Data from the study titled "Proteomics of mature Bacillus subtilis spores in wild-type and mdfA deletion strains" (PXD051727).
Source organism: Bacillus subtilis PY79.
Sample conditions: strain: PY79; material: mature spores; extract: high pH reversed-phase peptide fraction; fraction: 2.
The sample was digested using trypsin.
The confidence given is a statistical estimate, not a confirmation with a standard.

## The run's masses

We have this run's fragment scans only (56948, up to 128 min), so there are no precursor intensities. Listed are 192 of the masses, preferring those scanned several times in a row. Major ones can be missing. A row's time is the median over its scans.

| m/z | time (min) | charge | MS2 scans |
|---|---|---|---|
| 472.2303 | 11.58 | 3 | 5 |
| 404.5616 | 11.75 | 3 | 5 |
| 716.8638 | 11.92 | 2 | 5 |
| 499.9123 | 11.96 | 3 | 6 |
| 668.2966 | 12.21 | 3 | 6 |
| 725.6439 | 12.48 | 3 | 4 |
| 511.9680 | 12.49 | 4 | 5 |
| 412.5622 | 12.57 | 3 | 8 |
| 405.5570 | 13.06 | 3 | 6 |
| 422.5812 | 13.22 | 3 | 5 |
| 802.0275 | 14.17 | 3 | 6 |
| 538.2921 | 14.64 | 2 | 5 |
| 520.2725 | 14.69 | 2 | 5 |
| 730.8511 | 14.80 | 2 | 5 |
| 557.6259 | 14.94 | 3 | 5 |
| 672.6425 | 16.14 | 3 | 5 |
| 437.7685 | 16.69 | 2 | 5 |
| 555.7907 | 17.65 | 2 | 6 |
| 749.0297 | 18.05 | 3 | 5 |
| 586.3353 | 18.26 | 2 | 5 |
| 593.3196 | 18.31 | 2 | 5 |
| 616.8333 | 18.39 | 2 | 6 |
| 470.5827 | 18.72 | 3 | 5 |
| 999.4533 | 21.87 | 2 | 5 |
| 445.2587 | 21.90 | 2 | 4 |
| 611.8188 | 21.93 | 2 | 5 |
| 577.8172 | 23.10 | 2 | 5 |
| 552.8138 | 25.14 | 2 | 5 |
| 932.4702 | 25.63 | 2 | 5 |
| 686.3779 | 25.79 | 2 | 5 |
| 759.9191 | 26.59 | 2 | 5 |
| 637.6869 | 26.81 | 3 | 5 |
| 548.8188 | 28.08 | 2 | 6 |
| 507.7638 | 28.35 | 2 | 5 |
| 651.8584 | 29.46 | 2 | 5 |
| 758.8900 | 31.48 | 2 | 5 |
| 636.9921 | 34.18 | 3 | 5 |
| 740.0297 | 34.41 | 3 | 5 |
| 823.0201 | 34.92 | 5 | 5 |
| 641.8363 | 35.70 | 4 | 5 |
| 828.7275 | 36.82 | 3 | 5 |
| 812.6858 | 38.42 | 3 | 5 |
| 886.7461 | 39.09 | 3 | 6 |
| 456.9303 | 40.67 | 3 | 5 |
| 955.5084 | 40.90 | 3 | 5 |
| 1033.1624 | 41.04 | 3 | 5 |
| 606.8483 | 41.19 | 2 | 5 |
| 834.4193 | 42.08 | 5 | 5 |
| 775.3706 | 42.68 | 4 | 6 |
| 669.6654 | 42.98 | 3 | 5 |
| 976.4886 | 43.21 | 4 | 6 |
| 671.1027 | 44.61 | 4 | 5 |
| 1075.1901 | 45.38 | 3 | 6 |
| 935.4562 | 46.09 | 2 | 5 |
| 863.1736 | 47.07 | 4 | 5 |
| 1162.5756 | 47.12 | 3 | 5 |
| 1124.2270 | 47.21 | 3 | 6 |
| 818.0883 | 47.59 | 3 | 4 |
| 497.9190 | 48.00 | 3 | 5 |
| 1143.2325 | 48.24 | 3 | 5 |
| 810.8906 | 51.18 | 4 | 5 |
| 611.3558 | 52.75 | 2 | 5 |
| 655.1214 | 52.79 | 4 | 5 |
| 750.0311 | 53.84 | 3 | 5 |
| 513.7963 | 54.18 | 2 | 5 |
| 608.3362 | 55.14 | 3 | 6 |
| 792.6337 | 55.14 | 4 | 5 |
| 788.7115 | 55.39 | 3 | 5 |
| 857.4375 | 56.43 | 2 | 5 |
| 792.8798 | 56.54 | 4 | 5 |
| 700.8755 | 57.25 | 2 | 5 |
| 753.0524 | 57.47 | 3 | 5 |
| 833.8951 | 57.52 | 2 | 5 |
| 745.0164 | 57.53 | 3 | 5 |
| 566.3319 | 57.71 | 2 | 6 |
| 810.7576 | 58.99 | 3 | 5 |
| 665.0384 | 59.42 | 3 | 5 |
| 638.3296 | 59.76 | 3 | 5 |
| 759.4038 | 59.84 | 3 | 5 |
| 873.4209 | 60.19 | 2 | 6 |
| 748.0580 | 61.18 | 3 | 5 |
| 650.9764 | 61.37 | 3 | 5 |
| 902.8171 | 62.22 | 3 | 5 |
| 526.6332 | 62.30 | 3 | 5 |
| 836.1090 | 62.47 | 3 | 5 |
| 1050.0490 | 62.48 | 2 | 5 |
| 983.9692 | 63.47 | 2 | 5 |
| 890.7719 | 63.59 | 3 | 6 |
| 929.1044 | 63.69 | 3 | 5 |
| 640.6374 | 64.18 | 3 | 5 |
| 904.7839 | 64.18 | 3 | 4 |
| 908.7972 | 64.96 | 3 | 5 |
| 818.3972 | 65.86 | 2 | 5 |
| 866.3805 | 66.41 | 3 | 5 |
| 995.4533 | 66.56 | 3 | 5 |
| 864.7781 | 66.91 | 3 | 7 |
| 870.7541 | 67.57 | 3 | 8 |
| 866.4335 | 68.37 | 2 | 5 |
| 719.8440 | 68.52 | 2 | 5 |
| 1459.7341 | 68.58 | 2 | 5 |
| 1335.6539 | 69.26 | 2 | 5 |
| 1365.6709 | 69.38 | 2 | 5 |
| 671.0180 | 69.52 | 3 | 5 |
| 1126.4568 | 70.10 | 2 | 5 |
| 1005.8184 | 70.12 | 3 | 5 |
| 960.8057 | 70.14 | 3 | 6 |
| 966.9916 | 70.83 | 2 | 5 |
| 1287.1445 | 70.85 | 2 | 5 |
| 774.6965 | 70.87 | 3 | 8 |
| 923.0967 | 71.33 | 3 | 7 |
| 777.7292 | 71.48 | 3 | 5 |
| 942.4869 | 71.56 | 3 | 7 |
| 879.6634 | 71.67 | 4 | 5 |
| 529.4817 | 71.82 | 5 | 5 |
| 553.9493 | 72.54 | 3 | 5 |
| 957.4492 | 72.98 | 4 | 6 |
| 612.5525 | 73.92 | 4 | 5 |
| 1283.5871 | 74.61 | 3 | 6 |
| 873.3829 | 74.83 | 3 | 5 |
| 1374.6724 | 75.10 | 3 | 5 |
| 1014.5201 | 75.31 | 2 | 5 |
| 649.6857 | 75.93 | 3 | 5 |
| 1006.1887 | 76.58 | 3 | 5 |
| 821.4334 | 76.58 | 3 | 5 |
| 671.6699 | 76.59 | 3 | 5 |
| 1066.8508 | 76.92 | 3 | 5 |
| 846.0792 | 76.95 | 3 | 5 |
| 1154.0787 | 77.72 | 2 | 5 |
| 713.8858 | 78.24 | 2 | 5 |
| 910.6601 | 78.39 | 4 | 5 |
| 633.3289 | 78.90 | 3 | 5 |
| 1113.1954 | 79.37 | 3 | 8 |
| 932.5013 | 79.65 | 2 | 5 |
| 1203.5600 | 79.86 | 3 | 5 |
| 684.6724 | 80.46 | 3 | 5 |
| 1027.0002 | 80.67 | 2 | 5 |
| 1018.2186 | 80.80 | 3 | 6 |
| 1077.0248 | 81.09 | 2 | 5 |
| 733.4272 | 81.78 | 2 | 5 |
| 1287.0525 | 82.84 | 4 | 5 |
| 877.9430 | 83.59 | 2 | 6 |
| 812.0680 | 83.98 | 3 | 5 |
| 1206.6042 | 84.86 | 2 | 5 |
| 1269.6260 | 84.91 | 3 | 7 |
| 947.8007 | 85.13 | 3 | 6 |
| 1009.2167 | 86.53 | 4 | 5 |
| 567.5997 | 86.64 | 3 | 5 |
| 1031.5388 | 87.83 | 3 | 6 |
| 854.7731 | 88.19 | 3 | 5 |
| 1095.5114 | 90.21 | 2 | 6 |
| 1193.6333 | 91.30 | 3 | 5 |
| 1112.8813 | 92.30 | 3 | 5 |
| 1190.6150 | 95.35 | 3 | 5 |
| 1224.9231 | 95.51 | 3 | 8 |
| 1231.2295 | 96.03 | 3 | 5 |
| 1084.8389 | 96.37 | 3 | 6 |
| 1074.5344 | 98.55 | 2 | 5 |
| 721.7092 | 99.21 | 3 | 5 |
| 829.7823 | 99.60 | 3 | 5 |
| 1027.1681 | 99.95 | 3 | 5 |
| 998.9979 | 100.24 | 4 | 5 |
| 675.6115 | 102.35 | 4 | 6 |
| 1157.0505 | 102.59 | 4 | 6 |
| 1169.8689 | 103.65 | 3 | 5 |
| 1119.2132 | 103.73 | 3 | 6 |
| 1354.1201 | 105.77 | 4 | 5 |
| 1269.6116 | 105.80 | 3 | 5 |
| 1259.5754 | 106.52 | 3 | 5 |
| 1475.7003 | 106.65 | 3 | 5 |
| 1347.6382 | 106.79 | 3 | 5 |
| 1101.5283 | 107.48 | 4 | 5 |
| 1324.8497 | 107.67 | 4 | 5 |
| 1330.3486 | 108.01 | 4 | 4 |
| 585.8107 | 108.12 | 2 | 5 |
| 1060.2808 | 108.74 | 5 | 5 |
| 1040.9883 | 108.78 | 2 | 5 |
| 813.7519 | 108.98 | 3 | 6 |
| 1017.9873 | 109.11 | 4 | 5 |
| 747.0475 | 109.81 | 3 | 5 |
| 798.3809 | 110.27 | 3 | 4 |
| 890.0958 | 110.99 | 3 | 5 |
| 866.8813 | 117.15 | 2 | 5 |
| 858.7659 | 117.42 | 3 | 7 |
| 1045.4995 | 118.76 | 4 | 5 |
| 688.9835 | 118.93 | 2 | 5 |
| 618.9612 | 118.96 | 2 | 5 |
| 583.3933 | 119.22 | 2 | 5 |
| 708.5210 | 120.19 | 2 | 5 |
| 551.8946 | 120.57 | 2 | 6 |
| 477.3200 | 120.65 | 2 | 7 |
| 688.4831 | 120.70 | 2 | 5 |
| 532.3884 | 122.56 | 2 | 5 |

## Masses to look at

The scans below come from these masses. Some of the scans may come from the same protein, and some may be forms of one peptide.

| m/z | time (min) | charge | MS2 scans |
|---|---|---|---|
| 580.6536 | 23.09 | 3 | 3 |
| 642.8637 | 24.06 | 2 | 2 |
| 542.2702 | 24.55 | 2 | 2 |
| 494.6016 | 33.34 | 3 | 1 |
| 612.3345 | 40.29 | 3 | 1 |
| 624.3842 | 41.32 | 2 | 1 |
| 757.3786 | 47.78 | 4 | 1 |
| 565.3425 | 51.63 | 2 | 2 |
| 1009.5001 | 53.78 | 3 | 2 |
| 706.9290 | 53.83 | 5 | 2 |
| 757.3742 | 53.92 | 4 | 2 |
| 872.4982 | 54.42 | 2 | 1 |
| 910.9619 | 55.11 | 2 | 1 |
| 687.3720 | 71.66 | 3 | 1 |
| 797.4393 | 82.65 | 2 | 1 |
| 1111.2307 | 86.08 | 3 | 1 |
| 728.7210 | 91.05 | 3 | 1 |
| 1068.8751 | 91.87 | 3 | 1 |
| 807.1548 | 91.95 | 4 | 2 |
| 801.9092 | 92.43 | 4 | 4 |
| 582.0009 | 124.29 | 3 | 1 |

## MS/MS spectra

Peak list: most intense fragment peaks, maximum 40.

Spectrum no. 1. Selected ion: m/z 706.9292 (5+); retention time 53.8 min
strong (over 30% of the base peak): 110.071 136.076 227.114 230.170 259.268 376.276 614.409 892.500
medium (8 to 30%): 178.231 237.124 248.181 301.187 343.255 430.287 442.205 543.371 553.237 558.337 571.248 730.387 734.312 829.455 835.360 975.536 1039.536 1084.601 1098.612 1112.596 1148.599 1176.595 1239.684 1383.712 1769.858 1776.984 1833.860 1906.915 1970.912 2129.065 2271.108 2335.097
Sequence: [TMT6plex]-ISIAYDM[Oxidation]HVGDEQEHLHNM[Oxidation]TITYEGGTHA, probability 0.99
Protein: Uncharacterized beta-barrel protein YwiB (ywiB, O07624)
Assignments: imm. H (110.071) | imm. Y (136.076) | y2 (227.114) | tag ion (230.170) | b1 (343.255) | b2 (430.287) | y5 (442.205) | b3 (543.371) | y6-18 (553.237) | y6 (571.248) | b4 (614.409) | y7 (734.312) | y8 (835.360) | b6 (892.500) | b7-64 (975.536) | b7 (1039.536) | b8-64 (1112.596) | a8 (1148.599) | b8 (1176.595) | b11-64 (1383.712) | b14-64 (1769.858) | b14 (1833.860) | b15-64 (1906.915) | b15 (1970.912) | b18-64 (2271.108) | b18 (2335.097)

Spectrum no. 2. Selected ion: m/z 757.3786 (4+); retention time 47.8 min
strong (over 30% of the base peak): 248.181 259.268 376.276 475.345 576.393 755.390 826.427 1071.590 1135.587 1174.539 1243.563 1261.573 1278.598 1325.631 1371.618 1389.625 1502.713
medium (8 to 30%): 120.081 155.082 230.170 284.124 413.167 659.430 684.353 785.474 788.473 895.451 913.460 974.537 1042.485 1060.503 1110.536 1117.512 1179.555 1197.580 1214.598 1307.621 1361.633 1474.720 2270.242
Sequence: [TMT6plex]-TSEHAASM[Oxidation]GGSQIFLEPGEEM[Oxidation]TVK[TMT6plex], probability 0.98
Protein: D-alanyl-D-alanine carboxypeptidase DacF (dacF, P38422)
Assignments: imm. F (120.081) | PG internal (155.082) | tag ion (230.170) | EPG internal (284.124) | y1 (376.276) | EPGE internal (413.167) | y2 (475.345) | y3 (576.393) | y4-64 (659.430) | b4 (684.353) | b5 (755.390) | y5-64 (788.473) | b6 (826.427) | b7-18 (895.451) | b7 (913.460) | y7-64 (974.537) | b8-18 (1042.485) | b8 (1060.503) | y8-64 (1071.590) | b10-64 (1110.536) | b9 (1117.512) | y8 (1135.587) | b10 (1174.539) | b11-64 (1197.580) | b11-18 (1243.563) | b11 (1261.573) | b12-64 (1325.631) | a12 (1361.633) | b12-18 (1371.618) | b12 (1389.625) | a13 (1474.720) | b13 (1502.713)

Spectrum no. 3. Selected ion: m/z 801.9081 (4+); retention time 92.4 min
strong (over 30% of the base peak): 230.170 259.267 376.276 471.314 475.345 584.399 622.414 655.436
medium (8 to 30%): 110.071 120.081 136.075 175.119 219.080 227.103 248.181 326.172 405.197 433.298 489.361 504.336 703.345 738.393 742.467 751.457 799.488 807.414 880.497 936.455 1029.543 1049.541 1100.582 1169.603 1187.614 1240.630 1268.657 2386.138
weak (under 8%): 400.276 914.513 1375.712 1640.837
Sequence: [TMT6plex]-GIAIASGN[Deamidated]DASVAM[Oxidation]AEFISGSEEEFVK[TMT6plex], probability 0.99
Protein: D-alanyl-D-alanine carboxypeptidase DacF (dacF, P38422)
Assignments: imm. F (120.081) | AM[Oxidation] internal (219.080) | tag ion (230.170) | y1 (376.276) | b2 (400.276) | b3 (471.314) | y2 (475.345) | b4 (584.399) | y3 (622.414) | b5 (655.436) | b6 (742.467) | y4 (751.457) | b7 (799.488) | y5 (880.497) | b8 (914.513) | b9 (1029.543) | b10 (1100.582) | b11-18 (1169.603) | b11 (1187.614) | y9 (1240.630) | b16-64 (1640.837)

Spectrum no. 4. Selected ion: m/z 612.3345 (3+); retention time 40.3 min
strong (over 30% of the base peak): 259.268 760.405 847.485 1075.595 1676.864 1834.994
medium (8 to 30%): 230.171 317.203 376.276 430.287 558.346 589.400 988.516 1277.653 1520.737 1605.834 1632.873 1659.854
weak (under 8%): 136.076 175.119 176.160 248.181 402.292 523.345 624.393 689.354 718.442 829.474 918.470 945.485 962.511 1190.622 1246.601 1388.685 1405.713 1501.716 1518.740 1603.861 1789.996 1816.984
Sequence: [TMT6plex]-SIQSDLDEEK[TMT6plex]GR, probability 0.99
Protein: Uncharacterized beta-barrel protein YwiB (ywiB, O07624)
Assignments: y1 (175.119) | tag ion (230.171) | b1 (317.203) | a2 (402.292) | b2 (430.287) | b3 (558.346) | y3 (589.400) | y4 (718.442) | b5 (760.405) | y5-18 (829.474) | y5 (847.485) | y6-17 (945.485) | y6 (962.511) | b7 (988.516) | y7 (1075.595) | y8 (1190.622) | b9 (1246.601) | y9 (1277.653) | y10-17 (1388.685) | y10 (1405.713) | b10 (1603.861) | precursor (1834.994)

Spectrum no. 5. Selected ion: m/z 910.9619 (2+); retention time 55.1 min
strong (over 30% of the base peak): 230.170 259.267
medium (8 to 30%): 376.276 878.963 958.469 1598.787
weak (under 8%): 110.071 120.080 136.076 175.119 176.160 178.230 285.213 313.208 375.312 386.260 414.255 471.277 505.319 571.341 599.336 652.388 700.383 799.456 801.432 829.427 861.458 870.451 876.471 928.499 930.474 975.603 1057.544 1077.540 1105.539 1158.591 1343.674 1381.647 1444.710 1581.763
Sequence: [TMT6plex]-M[Oxidation]TGQTEEFFEK[TMT6plex], probability 0.99
Protein: Septation ring formation regulator EzrA (ezrA, O34894)
Assignments: imm. F (120.080) | tag ion (230.170) | y1 (376.276) | b2-64 (414.255) | b3-64 (471.277) | y2 (505.319) | b4-64 (599.336) | y3 (652.388) | b5-64 (700.383) | y4 (799.456) | b6-64 (829.427) | precursor-64^2+ (878.963) | y5 (928.499) | b7-64 (958.469) | y6 (1057.544) | b8-64 (1105.539) | y7 (1158.591) | y9 (1343.674) | b10-64 (1381.647) | y10 (1444.710)

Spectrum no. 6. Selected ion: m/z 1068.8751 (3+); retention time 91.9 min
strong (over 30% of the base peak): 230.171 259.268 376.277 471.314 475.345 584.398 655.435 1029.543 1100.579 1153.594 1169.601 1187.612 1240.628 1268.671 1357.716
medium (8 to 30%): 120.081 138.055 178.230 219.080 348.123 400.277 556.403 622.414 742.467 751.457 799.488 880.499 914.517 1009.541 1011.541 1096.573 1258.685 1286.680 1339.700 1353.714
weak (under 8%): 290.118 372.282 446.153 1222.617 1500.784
Same neutral mass as scan 3, at another charge. Recurring here: that scan's b10, b11, y1, y2, y3, y4, y5 and y9.
Sequence: [TMT6plex]-GIAIASGN[Deamidated]DASVAM[Oxidation]AEFISGSEEEFVK[TMT6plex], probability 0.99
Protein: D-alanyl-D-alanine carboxypeptidase DacF (dacF, P38422)
Assignments: imm. F (120.081) | AM[Oxidation] internal (219.080) | tag ion (230.171) | AM[Oxidation]A internal (290.118) | M[Oxidation]AE internal (348.123) | a2 (372.282) | y1 (376.277) | b2 (400.277) | b3 (471.314) | y2 (475.345) | a4 (556.403) | b4 (584.398) | y3 (622.414) | b5 (655.435) | b6 (742.467) | y4 (751.457) | b7 (799.488) | y5 (880.499) | b8 (914.517) | y6 (1009.541) | b9-18 (1011.541) | b9 (1029.543) | y7 (1096.573) | b10 (1100.579) | y8 (1153.594) | b11-18 (1169.601) | b11 (1187.612) | y9-18 (1222.617) | y9 (1240.628) | a12 (1258.685) | b12-18 (1268.671) | b12 (1286.680) | b13-18 (1339.700) | y10 (1353.714) | b13 (1357.716) | y11 (1500.784)

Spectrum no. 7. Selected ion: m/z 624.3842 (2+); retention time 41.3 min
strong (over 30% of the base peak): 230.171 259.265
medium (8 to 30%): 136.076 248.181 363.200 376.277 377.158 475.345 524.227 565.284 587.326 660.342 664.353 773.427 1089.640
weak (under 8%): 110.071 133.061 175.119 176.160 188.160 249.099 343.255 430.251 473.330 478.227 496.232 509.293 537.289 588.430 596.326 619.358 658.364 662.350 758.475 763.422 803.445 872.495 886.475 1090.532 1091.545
Sequence: [TMT6plex]-AETELVK[TMT6plex], probability 0.90
Protein: Septation ring formation regulator EzrA (ezrA, O34894)
Assignments: tag ion (230.171) | y1 (376.277) | b2 (430.251) | y2 (475.345) | y3 (588.430) | b4 (660.342) | b5 (773.427) | b6 (872.495)

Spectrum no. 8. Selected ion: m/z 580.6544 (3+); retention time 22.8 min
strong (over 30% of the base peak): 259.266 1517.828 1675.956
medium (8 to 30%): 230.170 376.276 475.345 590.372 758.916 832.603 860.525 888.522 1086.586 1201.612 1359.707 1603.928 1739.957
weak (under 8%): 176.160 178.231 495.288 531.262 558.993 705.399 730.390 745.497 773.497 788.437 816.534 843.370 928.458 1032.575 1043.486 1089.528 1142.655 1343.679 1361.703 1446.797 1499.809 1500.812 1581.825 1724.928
Sequence: [TMT6plex]-K[TMT6plex]GEDM[Oxidation]N[Deamidated]DVK[TMT6plex], probability 0.90
Protein: D-alanyl-D-alanine carboxypeptidase DacF (dacF, P38422)
Assignments: tag ion (230.170) | y1 (376.276) | y2 (475.345) | y3 (590.372) | y4 (705.399) | a3 (745.497) | b3 (773.497) | y5-64 (788.437) | a4 (860.525) | b4 (888.522) | b6-64 (1086.586) | y8-64 (1089.528) | b7-64 (1201.612) | precursor (1739.957)

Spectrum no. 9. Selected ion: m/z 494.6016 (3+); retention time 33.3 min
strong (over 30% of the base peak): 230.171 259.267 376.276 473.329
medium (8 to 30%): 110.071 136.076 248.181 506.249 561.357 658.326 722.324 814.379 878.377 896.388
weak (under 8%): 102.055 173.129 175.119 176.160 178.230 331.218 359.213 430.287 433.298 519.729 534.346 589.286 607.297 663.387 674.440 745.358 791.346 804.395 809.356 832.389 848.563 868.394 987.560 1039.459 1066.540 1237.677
Sequence: [TMT6plex]-EM[Oxidation]TDSSLPK[TMT6plex], probability 0.99
Protein: Chromosomal replication initiator protein DnaA (dnaA, P05648)
Assignments: imm. E (102.055) | tag ion (230.171) | a1 (331.218) | b1 (359.213) | y1 (376.276) | y2 (473.329) | b2 (506.249) | b3-18 (589.286) | b3 (607.297) | b4-64 (658.326) | b4 (722.324) | b5-64 (745.358) | b5-18 (791.346) | b5 (809.356) | b6-64 (832.389) | a6 (868.394) | b6-18 (878.377) | b6 (896.388)

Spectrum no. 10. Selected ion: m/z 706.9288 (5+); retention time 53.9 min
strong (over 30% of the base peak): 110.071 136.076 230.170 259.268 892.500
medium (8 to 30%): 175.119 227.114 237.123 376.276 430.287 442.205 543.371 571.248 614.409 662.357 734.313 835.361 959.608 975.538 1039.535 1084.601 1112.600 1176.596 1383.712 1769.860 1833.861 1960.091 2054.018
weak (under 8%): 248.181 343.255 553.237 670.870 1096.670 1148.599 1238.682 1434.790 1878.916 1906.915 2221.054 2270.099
Same precursor as scan 1 and at about the same time. Recurring here: scan 1's b7, b8, b14, y2, y5, y6, y7 and y8.
Sequence: [TMT6plex]-ISIAYDM[Oxidation]HVGDEQEHLHNM[Oxidation]TITYEGGTHA, probability 0.99
Protein: Uncharacterized beta-barrel protein YwiB (ywiB, O07624)
Assignments: imm. H (110.071) | imm. Y (136.076) | y2 (227.114) | tag ion (230.170) | b1 (343.255) | b2 (430.287) | y5 (442.205) | b3 (543.371) | y6-18 (553.237) | y6 (571.248) | b4 (614.409) | y7 (734.313) | y8 (835.361) | b6 (892.500) | b7-64 (975.538) | b7 (1039.535) | b8-64 (1112.600) | a8 (1148.599) | b8 (1176.596) | b11-64 (1383.712) | b14-64 (1769.860) | b14 (1833.861) | b15-64 (1906.915) | b17 (2221.054)

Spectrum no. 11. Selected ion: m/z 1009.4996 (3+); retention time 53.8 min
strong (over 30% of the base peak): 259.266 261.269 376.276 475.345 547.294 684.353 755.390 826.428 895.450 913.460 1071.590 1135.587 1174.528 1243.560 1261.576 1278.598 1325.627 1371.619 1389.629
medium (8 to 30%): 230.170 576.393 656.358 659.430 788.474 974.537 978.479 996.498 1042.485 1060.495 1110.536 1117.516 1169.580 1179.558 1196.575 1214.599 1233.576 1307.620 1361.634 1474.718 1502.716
The same neutral mass as scan 2, at another charge, but 6 min later. Shared peaks include scan 2's b10, b11, b12, b13, y1, y2, y3 and y8.
Sequence: [TMT6plex]-TSEHAASM[Oxidation]GGSQIFLEPGEEM[Oxidation]TVK[TMT6plex], probability 0.99
Protein: D-alanyl-D-alanine carboxypeptidase DacF (dacF, P38422)
Assignments: tag ion (230.170) | y1 (376.276) | y2 (475.345) | b3 (547.294) | y3 (576.393) | a4 (656.358) | y4-64 (659.430) | b4 (684.353) | b5 (755.390) | y5-64 (788.474) | b6 (826.428) | b7-18 (895.450) | b7 (913.460) | y7-64 (974.537) | b8-64 (996.498) | b8-18 (1042.485) | b8 (1060.495) | y8-64 (1071.590) | b10-64 (1110.536) | b9 (1117.516) | y8 (1135.587) | b10 (1174.528) | a11 (1233.576) | b11-18 (1243.560) | b11 (1261.576) | b12-64 (1325.627) | a12 (1361.634) | b12-18 (1371.619) | b12 (1389.629) | a13 (1474.718) | b13 (1502.716)

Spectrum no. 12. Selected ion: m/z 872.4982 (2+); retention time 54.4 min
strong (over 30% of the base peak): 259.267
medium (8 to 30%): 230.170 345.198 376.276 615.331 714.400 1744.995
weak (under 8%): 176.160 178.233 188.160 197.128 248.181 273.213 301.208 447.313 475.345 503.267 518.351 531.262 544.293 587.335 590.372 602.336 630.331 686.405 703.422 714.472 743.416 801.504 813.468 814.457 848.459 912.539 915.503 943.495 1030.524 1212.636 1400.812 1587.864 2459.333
Sequence: [TMT6plex]-DGEVLAESPVAAK[TMT6plex], probability 0.99
Protein: D-alanyl-D-alanine carboxypeptidase DacF (dacF, P38422)
Assignments: tag ion (230.170) | b1 (345.198) | y1 (376.276) | y2 (447.313) | a3 (503.267) | y3 (518.351) | b3 (531.262) | a4 (602.336) | b4 (630.331) | y5 (714.472) | b5 (743.416) | y6 (801.504) | b6 (814.457) | y7-18 (912.539) | a7 (915.503) | b7 (943.495) | b8 (1030.524)
Likely co-fragmented peptide: [TMT6plex]-AGGEAVVVQGDVTK[TMT6plex]EEDVK[TMT6plex] (3+, m/z 873.16): y2 (475.345) | b4 (544.293) | y3 (590.372) | b5 (615.331) | b6 (714.400) | b7 (813.468) | y5 (848.459)

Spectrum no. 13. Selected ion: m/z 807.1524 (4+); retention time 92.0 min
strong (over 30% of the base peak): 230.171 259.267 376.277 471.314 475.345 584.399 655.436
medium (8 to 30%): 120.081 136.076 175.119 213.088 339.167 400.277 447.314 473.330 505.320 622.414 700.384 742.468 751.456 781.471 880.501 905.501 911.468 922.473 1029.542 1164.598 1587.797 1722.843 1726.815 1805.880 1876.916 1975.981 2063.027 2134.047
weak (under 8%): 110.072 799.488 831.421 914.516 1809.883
Sequence: [TMT6plex]-GIAIASGNDASVAM[Oxidation]AEFISGSEEEFVK[TMT6plex] + a sodium ion in place of a proton (+21.982 Da) (site open), probability 0.40
Protein: D-alanyl-D-alanine carboxypeptidase DacF (dacF, P38422), if the peptide is right
Assignments: imm. F (120.081) | tag ion (230.171) | y1 (376.277) | b2 (400.277) | b3 (471.314) | y2 (475.345) | b4 (584.399) | y3 (622.414) | b5 (655.436) | b6 (742.468) | y4 (751.456) | b7 (799.488) | y5 (880.501) | y13 (1722.843) | y14-64 (1805.880) | y15-64 (1876.916) | y16-64 (1975.981) | y17-64 (2063.027) | y18-64 (2134.047)

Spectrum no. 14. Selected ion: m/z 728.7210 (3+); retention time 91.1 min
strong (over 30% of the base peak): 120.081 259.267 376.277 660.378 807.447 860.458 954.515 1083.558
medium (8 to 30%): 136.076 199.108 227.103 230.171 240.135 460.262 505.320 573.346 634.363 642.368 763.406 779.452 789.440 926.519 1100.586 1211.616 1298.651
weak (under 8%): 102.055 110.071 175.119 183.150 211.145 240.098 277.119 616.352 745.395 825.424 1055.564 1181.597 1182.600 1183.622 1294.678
Sequence: [TMT6plex]-TELSFFEQLPEEEK[TMT6plex], probability 0.99
Protein: HPr kinase/phosphorylase (hprK, O34483)
Assignments: imm. E (102.055) | imm. F (120.081) | LP-28 internal (183.150) | PE-28 internal (199.108) | LP internal (211.145) | PE internal (227.103) | tag ion (230.171) | FE internal (277.119) | y1 (376.277) | b2 (460.262) | y2 (505.320) | b3 (573.346) | y3-18 (616.352) | y3 (634.363) | b4-18 (642.368) | b4 (660.378) | y4-18 (745.395) | y4 (763.406) | a5 (779.452) | b5-18 (789.440) | b5 (807.447) | y5 (860.458) | a6 (926.519) | b6 (954.515) | a7 (1055.564) | b7 (1083.558) | a8 (1183.622) | b8 (1211.616)

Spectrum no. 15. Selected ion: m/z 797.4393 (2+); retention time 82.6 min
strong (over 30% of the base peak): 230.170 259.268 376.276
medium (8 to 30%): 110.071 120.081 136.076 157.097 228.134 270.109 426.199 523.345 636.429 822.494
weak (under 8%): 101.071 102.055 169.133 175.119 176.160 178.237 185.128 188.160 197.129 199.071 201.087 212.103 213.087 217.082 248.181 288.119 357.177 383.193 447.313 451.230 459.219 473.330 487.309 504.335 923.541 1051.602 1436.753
Sequence: no peptide assigned

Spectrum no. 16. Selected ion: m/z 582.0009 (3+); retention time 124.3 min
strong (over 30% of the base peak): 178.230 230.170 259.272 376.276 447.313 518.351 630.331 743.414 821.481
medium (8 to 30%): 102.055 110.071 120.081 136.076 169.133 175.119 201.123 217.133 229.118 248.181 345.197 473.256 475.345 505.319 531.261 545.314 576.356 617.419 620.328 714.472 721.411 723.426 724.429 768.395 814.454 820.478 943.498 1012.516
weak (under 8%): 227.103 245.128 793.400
Same neutral mass as scan 12, in a different charge state, but 70 min later. The peaks in common include that scan's b4, b5, b6, b7, y1, y2, y3 and y5.
Sequence: [TMT6plex]-DGEVLAESPVAAK[TMT6plex], probability 0.99
Protein: D-alanyl-D-alanine carboxypeptidase DacF (dacF, P38422)
Assignments: imm. E (102.055) | tag ion (230.170) | b1 (345.197) | y1 (376.276) | y2 (447.313) | y3 (518.351) | b3 (531.261) | y4 (617.419) | b4 (630.331) | y5 (714.472) | b5 (743.414) | b6 (814.454) | b7 (943.498) | b8-18 (1012.516)

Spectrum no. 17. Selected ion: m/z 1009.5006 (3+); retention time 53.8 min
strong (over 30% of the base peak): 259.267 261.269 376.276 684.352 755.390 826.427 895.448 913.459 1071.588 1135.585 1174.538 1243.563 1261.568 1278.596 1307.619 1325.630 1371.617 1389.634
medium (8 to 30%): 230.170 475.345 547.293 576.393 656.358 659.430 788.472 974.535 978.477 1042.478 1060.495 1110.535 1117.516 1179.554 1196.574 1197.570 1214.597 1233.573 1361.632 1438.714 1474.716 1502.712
The same precursor as scan 11 and at about the same time. Shared peaks include scan 11's b10, b11, b12, b13, y1, y2, y3 and y8.
Sequence: [TMT6plex]-TSEHAASM[Oxidation]GGSQIFLEPGEEM[Oxidation]TVK[TMT6plex], probability 0.99
Protein: D-alanyl-D-alanine carboxypeptidase DacF (dacF, P38422)
Assignments: tag ion (230.170) | y1 (376.276) | y2 (475.345) | b3 (547.293) | y3 (576.393) | a4 (656.358) | y4-64 (659.430) | b4 (684.352) | b5 (755.390) | y5-64 (788.472) | b6 (826.427) | b7-18 (895.448) | b7 (913.459) | y7-64 (974.535) | b8-18 (1042.478) | b8 (1060.495) | y8-64 (1071.588) | b10-64 (1110.535) | b9 (1117.516) | y8 (1135.585) | b10 (1174.538) | b11-64 (1197.570) | a11 (1233.573) | b11-18 (1243.563) | b11 (1261.568) | b12-64 (1325.630) | a12 (1361.632) | b12-18 (1371.617) | b12 (1389.634) | b13-64 (1438.714) | a13 (1474.716) | b13 (1502.712)

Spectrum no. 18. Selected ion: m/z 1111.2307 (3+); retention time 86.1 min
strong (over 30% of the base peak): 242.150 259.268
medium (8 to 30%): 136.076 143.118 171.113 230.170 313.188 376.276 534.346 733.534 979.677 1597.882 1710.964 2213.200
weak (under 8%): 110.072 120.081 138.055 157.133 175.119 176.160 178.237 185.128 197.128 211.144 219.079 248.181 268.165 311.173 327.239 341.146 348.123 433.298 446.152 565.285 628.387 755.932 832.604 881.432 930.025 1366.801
Sequence: GIAIASGNDASVAM[Oxidation]AEFISGSEEEFVK[TMT6plex]K[TMT6plex], probability 0.90
Protein: D-alanyl-D-alanine carboxypeptidase DacF (dacF, P38422)
Assignments: imm. F (120.081) | a2 (143.118) | IA-28 internal (157.133) | b2 (171.113) | IA internal (185.128) | AM[Oxidation] internal (219.079) | tag ion (230.170) | b3 (242.150) | M[Oxidation]AE internal (348.123) | y1 (376.276) | y2 (733.534) | y9^2+ (755.932) | y3 (832.604) | y4 (979.677) | y7 (1366.801) | y10 (1597.882) | y11 (1710.964)

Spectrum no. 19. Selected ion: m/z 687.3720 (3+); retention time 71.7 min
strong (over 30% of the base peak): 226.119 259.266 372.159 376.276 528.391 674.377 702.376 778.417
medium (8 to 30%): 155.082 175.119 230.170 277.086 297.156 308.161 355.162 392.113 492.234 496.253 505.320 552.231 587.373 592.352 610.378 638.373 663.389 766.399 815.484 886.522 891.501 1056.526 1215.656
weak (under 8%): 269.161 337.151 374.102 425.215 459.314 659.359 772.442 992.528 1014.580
Sequence: [TMT6plex]-DM[Oxidation]PIPQELIDASEK[TMT6plex], probability 0.99
Protein: HPr kinase/phosphorylase (hprK, O34483)
Assignments: tag ion (230.170) | PQE-18 internal (337.151) | PQE internal (355.162) | y1 (376.276) | b2 (492.234) | y2 (505.320) | y3 (592.352) | b4-64 (638.373) | y4 (663.389) | a4 (674.377) | b4 (702.376) | y5 (778.417) | y6 (891.501) | b7-64 (992.528) | b7 (1056.526)

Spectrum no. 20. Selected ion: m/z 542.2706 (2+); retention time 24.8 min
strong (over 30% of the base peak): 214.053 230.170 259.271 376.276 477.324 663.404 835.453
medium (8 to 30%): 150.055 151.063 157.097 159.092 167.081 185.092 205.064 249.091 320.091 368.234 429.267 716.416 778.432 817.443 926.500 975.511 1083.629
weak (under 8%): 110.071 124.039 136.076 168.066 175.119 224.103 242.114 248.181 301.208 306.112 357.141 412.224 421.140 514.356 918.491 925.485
Sequence: TM[Oxidation]GDWTK[TMT6plex], probability 0.99
Protein: D-alanyl-D-alanine carboxypeptidase DacF (dacF, P38422)
Assignments: imm. W (159.092) | b2-64 (185.092) | M[Oxidation]G internal (205.064) | tag ion (230.170) | b3-64 (242.114) | b2 (249.091) | b3 (306.112) | M[Oxidation]GD internal (320.091) | b4-64 (357.141) | y1 (376.276) | b4 (421.140) | y2 (477.324) | y3 (663.404) | y4 (778.432) | y5-18 (817.443) | y5 (835.453) | y6-64 (918.491)

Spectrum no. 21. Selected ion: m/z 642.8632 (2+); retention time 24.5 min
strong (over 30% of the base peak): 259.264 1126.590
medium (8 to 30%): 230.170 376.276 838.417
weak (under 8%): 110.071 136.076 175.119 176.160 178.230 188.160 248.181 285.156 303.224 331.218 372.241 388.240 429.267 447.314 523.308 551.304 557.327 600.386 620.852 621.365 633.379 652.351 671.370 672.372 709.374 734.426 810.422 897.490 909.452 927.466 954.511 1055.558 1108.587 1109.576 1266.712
Sequence: [TMT6plex]-TGYTGEAK[TMT6plex], probability 0.99
Protein: D-alanyl-D-alanine carboxypeptidase DacF (dacF, P38422)
Assignments: imm. Y (136.076) | tag ion (230.170) | a1 (303.224) | b1 (331.218) | y1 (376.276) | b2 (388.240) | y2 (447.314) | a3 (523.308) | b3 (551.304) | y4 (633.379) | b4 (652.351) | b5 (709.374) | y5 (734.426) | a6 (810.422) | b6 (838.417) | y6 (897.490) | b7 (909.452) | y7 (954.511)

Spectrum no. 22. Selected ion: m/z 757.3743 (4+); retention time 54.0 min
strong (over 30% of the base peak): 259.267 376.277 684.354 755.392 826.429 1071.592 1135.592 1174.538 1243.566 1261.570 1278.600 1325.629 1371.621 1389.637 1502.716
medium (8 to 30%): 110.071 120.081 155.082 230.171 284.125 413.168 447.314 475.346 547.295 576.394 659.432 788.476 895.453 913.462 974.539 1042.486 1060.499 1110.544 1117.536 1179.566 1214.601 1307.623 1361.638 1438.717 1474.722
Same neutral mass as scan 11, in a different charge state and at about the same time. The peaks in common include scan 11's b10, b11, b12, b13, y1, y2, y3 and y8.
Sequence: [TMT6plex]-TSEHAASM[Oxidation]GGSQIFLEPGEEM[Oxidation]TVK[TMT6plex], probability 0.98
Protein: D-alanyl-D-alanine carboxypeptidase DacF (dacF, P38422)
Assignments: imm. H (110.071) | imm. F (120.081) | PG internal (155.082) | tag ion (230.171) | EPG internal (284.125) | y1 (376.277) | EPGE internal (413.168) | y2 (475.346) | b3 (547.295) | y3 (576.394) | y4-64 (659.432) | b4 (684.354) | b5 (755.392) | y5-64 (788.476) | b6 (826.429) | b7-18 (895.453) | b7 (913.462) | y7-64 (974.539) | b8-18 (1042.486) | b8 (1060.499) | y8-64 (1071.592) | b10-64 (1110.544) | y8 (1135.592) | b10 (1174.538) | b11-18 (1243.566) | b11 (1261.570) | b12-64 (1325.629) | a12 (1361.638) | b12-18 (1371.621) | b12 (1389.637) | b13-64 (1438.717) | a13 (1474.722) | b13 (1502.716)

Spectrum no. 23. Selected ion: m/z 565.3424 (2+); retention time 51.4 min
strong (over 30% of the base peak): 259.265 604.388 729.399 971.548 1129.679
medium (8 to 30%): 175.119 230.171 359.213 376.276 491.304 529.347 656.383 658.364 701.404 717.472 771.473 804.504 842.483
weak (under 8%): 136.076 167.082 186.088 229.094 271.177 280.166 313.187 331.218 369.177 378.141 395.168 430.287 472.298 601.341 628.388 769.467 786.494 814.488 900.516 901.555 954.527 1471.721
Sequence: [TMT6plex]-ELEGALIR, probability 0.99
Protein: Chromosomal replication initiator protein DnaA (dnaA, P05648)
Assignments: y1 (175.119) | tag ion (230.171) | y2-17 (271.177) | a1 (331.218) | b1 (359.213) | b2 (472.298) | y5 (529.347) | b3 (601.341) | b4 (658.364) | a5 (701.404) | b5 (729.399) | y7 (771.473) | a6 (814.488) | b6 (842.483) | precursor (1129.679)

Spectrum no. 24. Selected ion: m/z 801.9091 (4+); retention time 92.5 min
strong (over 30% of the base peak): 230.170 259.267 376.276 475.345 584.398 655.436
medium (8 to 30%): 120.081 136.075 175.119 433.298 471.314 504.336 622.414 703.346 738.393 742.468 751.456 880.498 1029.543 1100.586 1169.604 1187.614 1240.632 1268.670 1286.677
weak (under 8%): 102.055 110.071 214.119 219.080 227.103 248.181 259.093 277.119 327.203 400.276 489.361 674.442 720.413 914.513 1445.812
Same neutral mass as scan 6, at another charge. Shared peaks include scan 6's b11, b12, y1, y2, y3, y4, y5 and y9.
Sequence: [TMT6plex]-GIAIASGN[Deamidated]DASVAM[Oxidation]AEFISGSEEEFVK[TMT6plex], probability 0.98
Protein: D-alanyl-D-alanine carboxypeptidase DacF (dacF, P38422)
Assignments: imm. E (102.055) | imm. F (120.081) | AM[Oxidation] internal (219.080) | tag ion (230.170) | EE internal (259.093) | EF internal (277.119) | y1 (376.276) | b2 (400.276) | b3 (471.314) | y2 (475.345) | b4 (584.398) | y3 (622.414) | b5 (655.436) | b6 (742.468) | y4 (751.456) | y5 (880.498) | b8 (914.513) | b9 (1029.543) | b10 (1100.586) | b11-18 (1169.604) | b11 (1187.614) | y9 (1240.632) | b12-18 (1268.670) | b12 (1286.677)

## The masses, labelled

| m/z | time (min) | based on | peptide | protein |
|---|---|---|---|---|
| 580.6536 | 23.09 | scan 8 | [TMT6plex]-K[TMT6plex]GEDM[Oxidation]N[Deamidated]DVK[TMT6plex] | dacF |
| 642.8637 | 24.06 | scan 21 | [TMT6plex]-TGYTGEAK[TMT6plex] | dacF |
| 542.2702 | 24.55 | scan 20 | TM[Oxidation]GDWTK[TMT6plex] | dacF |
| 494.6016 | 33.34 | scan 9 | [TMT6plex]-EM[Oxidation]TDSSLPK[TMT6plex] | dnaA |
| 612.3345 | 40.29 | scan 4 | [TMT6plex]-SIQSDLDEEK[TMT6plex]GR | ywiB |
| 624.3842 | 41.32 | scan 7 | [TMT6plex]-AETELVK[TMT6plex] | ezrA |
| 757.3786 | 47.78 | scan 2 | [TMT6plex]-TSEHAASM[Oxidation]GGSQIFLEPGEEM[Oxidation]TVK[TMT6plex] | dacF |
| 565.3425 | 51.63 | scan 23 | [TMT6plex]-ELEGALIR | dnaA |
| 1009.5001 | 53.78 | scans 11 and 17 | [TMT6plex]-TSEHAASM[Oxidation]GGSQIFLEPGEEM[Oxidation]TVK[TMT6plex] | dacF |
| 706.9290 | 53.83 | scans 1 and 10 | [TMT6plex]-ISIAYDM[Oxidation]HVGDEQEHLHNM[Oxidation]TITYEGGTHA | ywiB |
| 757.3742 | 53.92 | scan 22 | [TMT6plex]-TSEHAASM[Oxidation]GGSQIFLEPGEEM[Oxidation]TVK[TMT6plex] | dacF |
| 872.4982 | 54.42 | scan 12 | [TMT6plex]-DGEVLAESPVAAK[TMT6plex] | dacF |
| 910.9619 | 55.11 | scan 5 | [TMT6plex]-M[Oxidation]TGQTEEFFEK[TMT6plex] | ezrA |
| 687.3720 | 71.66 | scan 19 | [TMT6plex]-DM[Oxidation]PIPQELIDASEK[TMT6plex] | hprK |
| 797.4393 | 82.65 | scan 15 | not assigned | - |
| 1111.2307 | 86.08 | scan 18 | GIAIASGNDASVAM[Oxidation]AEFISGSEEEFVK[TMT6plex]K[TMT6plex] | dacF |
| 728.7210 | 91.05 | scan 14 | [TMT6plex]-TELSFFEQLPEEEK[TMT6plex] | hprK |
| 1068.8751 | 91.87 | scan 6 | [TMT6plex]-GIAIASGN[Deamidated]DASVAM[Oxidation]AEFISGSEEEFVK[TMT6plex] | dacF |
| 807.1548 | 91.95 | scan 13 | [TMT6plex]-GIAIASGNDASVAM[Oxidation]AEFISGSEEEFVK[TMT6plex] + a sodium ion in place of a proton (+21.982 Da) (site open) (only a guess) | dacF, if the peptide is right |
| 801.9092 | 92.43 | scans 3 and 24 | [TMT6plex]-GIAIASGN[Deamidated]DASVAM[Oxidation]AEFISGSEEEFVK[TMT6plex] | dacF |
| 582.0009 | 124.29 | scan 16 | [TMT6plex]-DGEVLAESPVAAK[TMT6plex] | dacF |

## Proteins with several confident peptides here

- Scans 1, 4 and 10: 2 peptides of Uncharacterized beta-barrel protein YwiB (ywiB, O07624). These scans cover residues 102-142 of its 142 residues.
- Scans 2, 3, 6, 8, 11, 12, 16, 17, 18, 20, 21, 22 and 24: 7 peptides of D-alanyl-D-alanine carboxypeptidase DacF (dacF, P38422). These scans cover residues 91-114, 119-146, 231-238, 319-327, 354-366 and 381-387 of its 389 residues. Scan 13 may belong here too.
- Scans 5 and 7: 2 peptides of Septation ring formation regulator EzrA (ezrA, O34894). These scans cover residues 56-66 and 330-336 of its 562 residues.
- Scans 9 and 23: 2 peptides of Chromosomal replication initiator protein DnaA (dnaA, P05648). These scans cover residues 314-321 and 396-404 of its 446 residues.
- Scans 14 and 19: 2 peptides of HPr kinase/phosphorylase (hprK, O34483). These scans cover residues 58-71 and 91-104 of its 310 residues.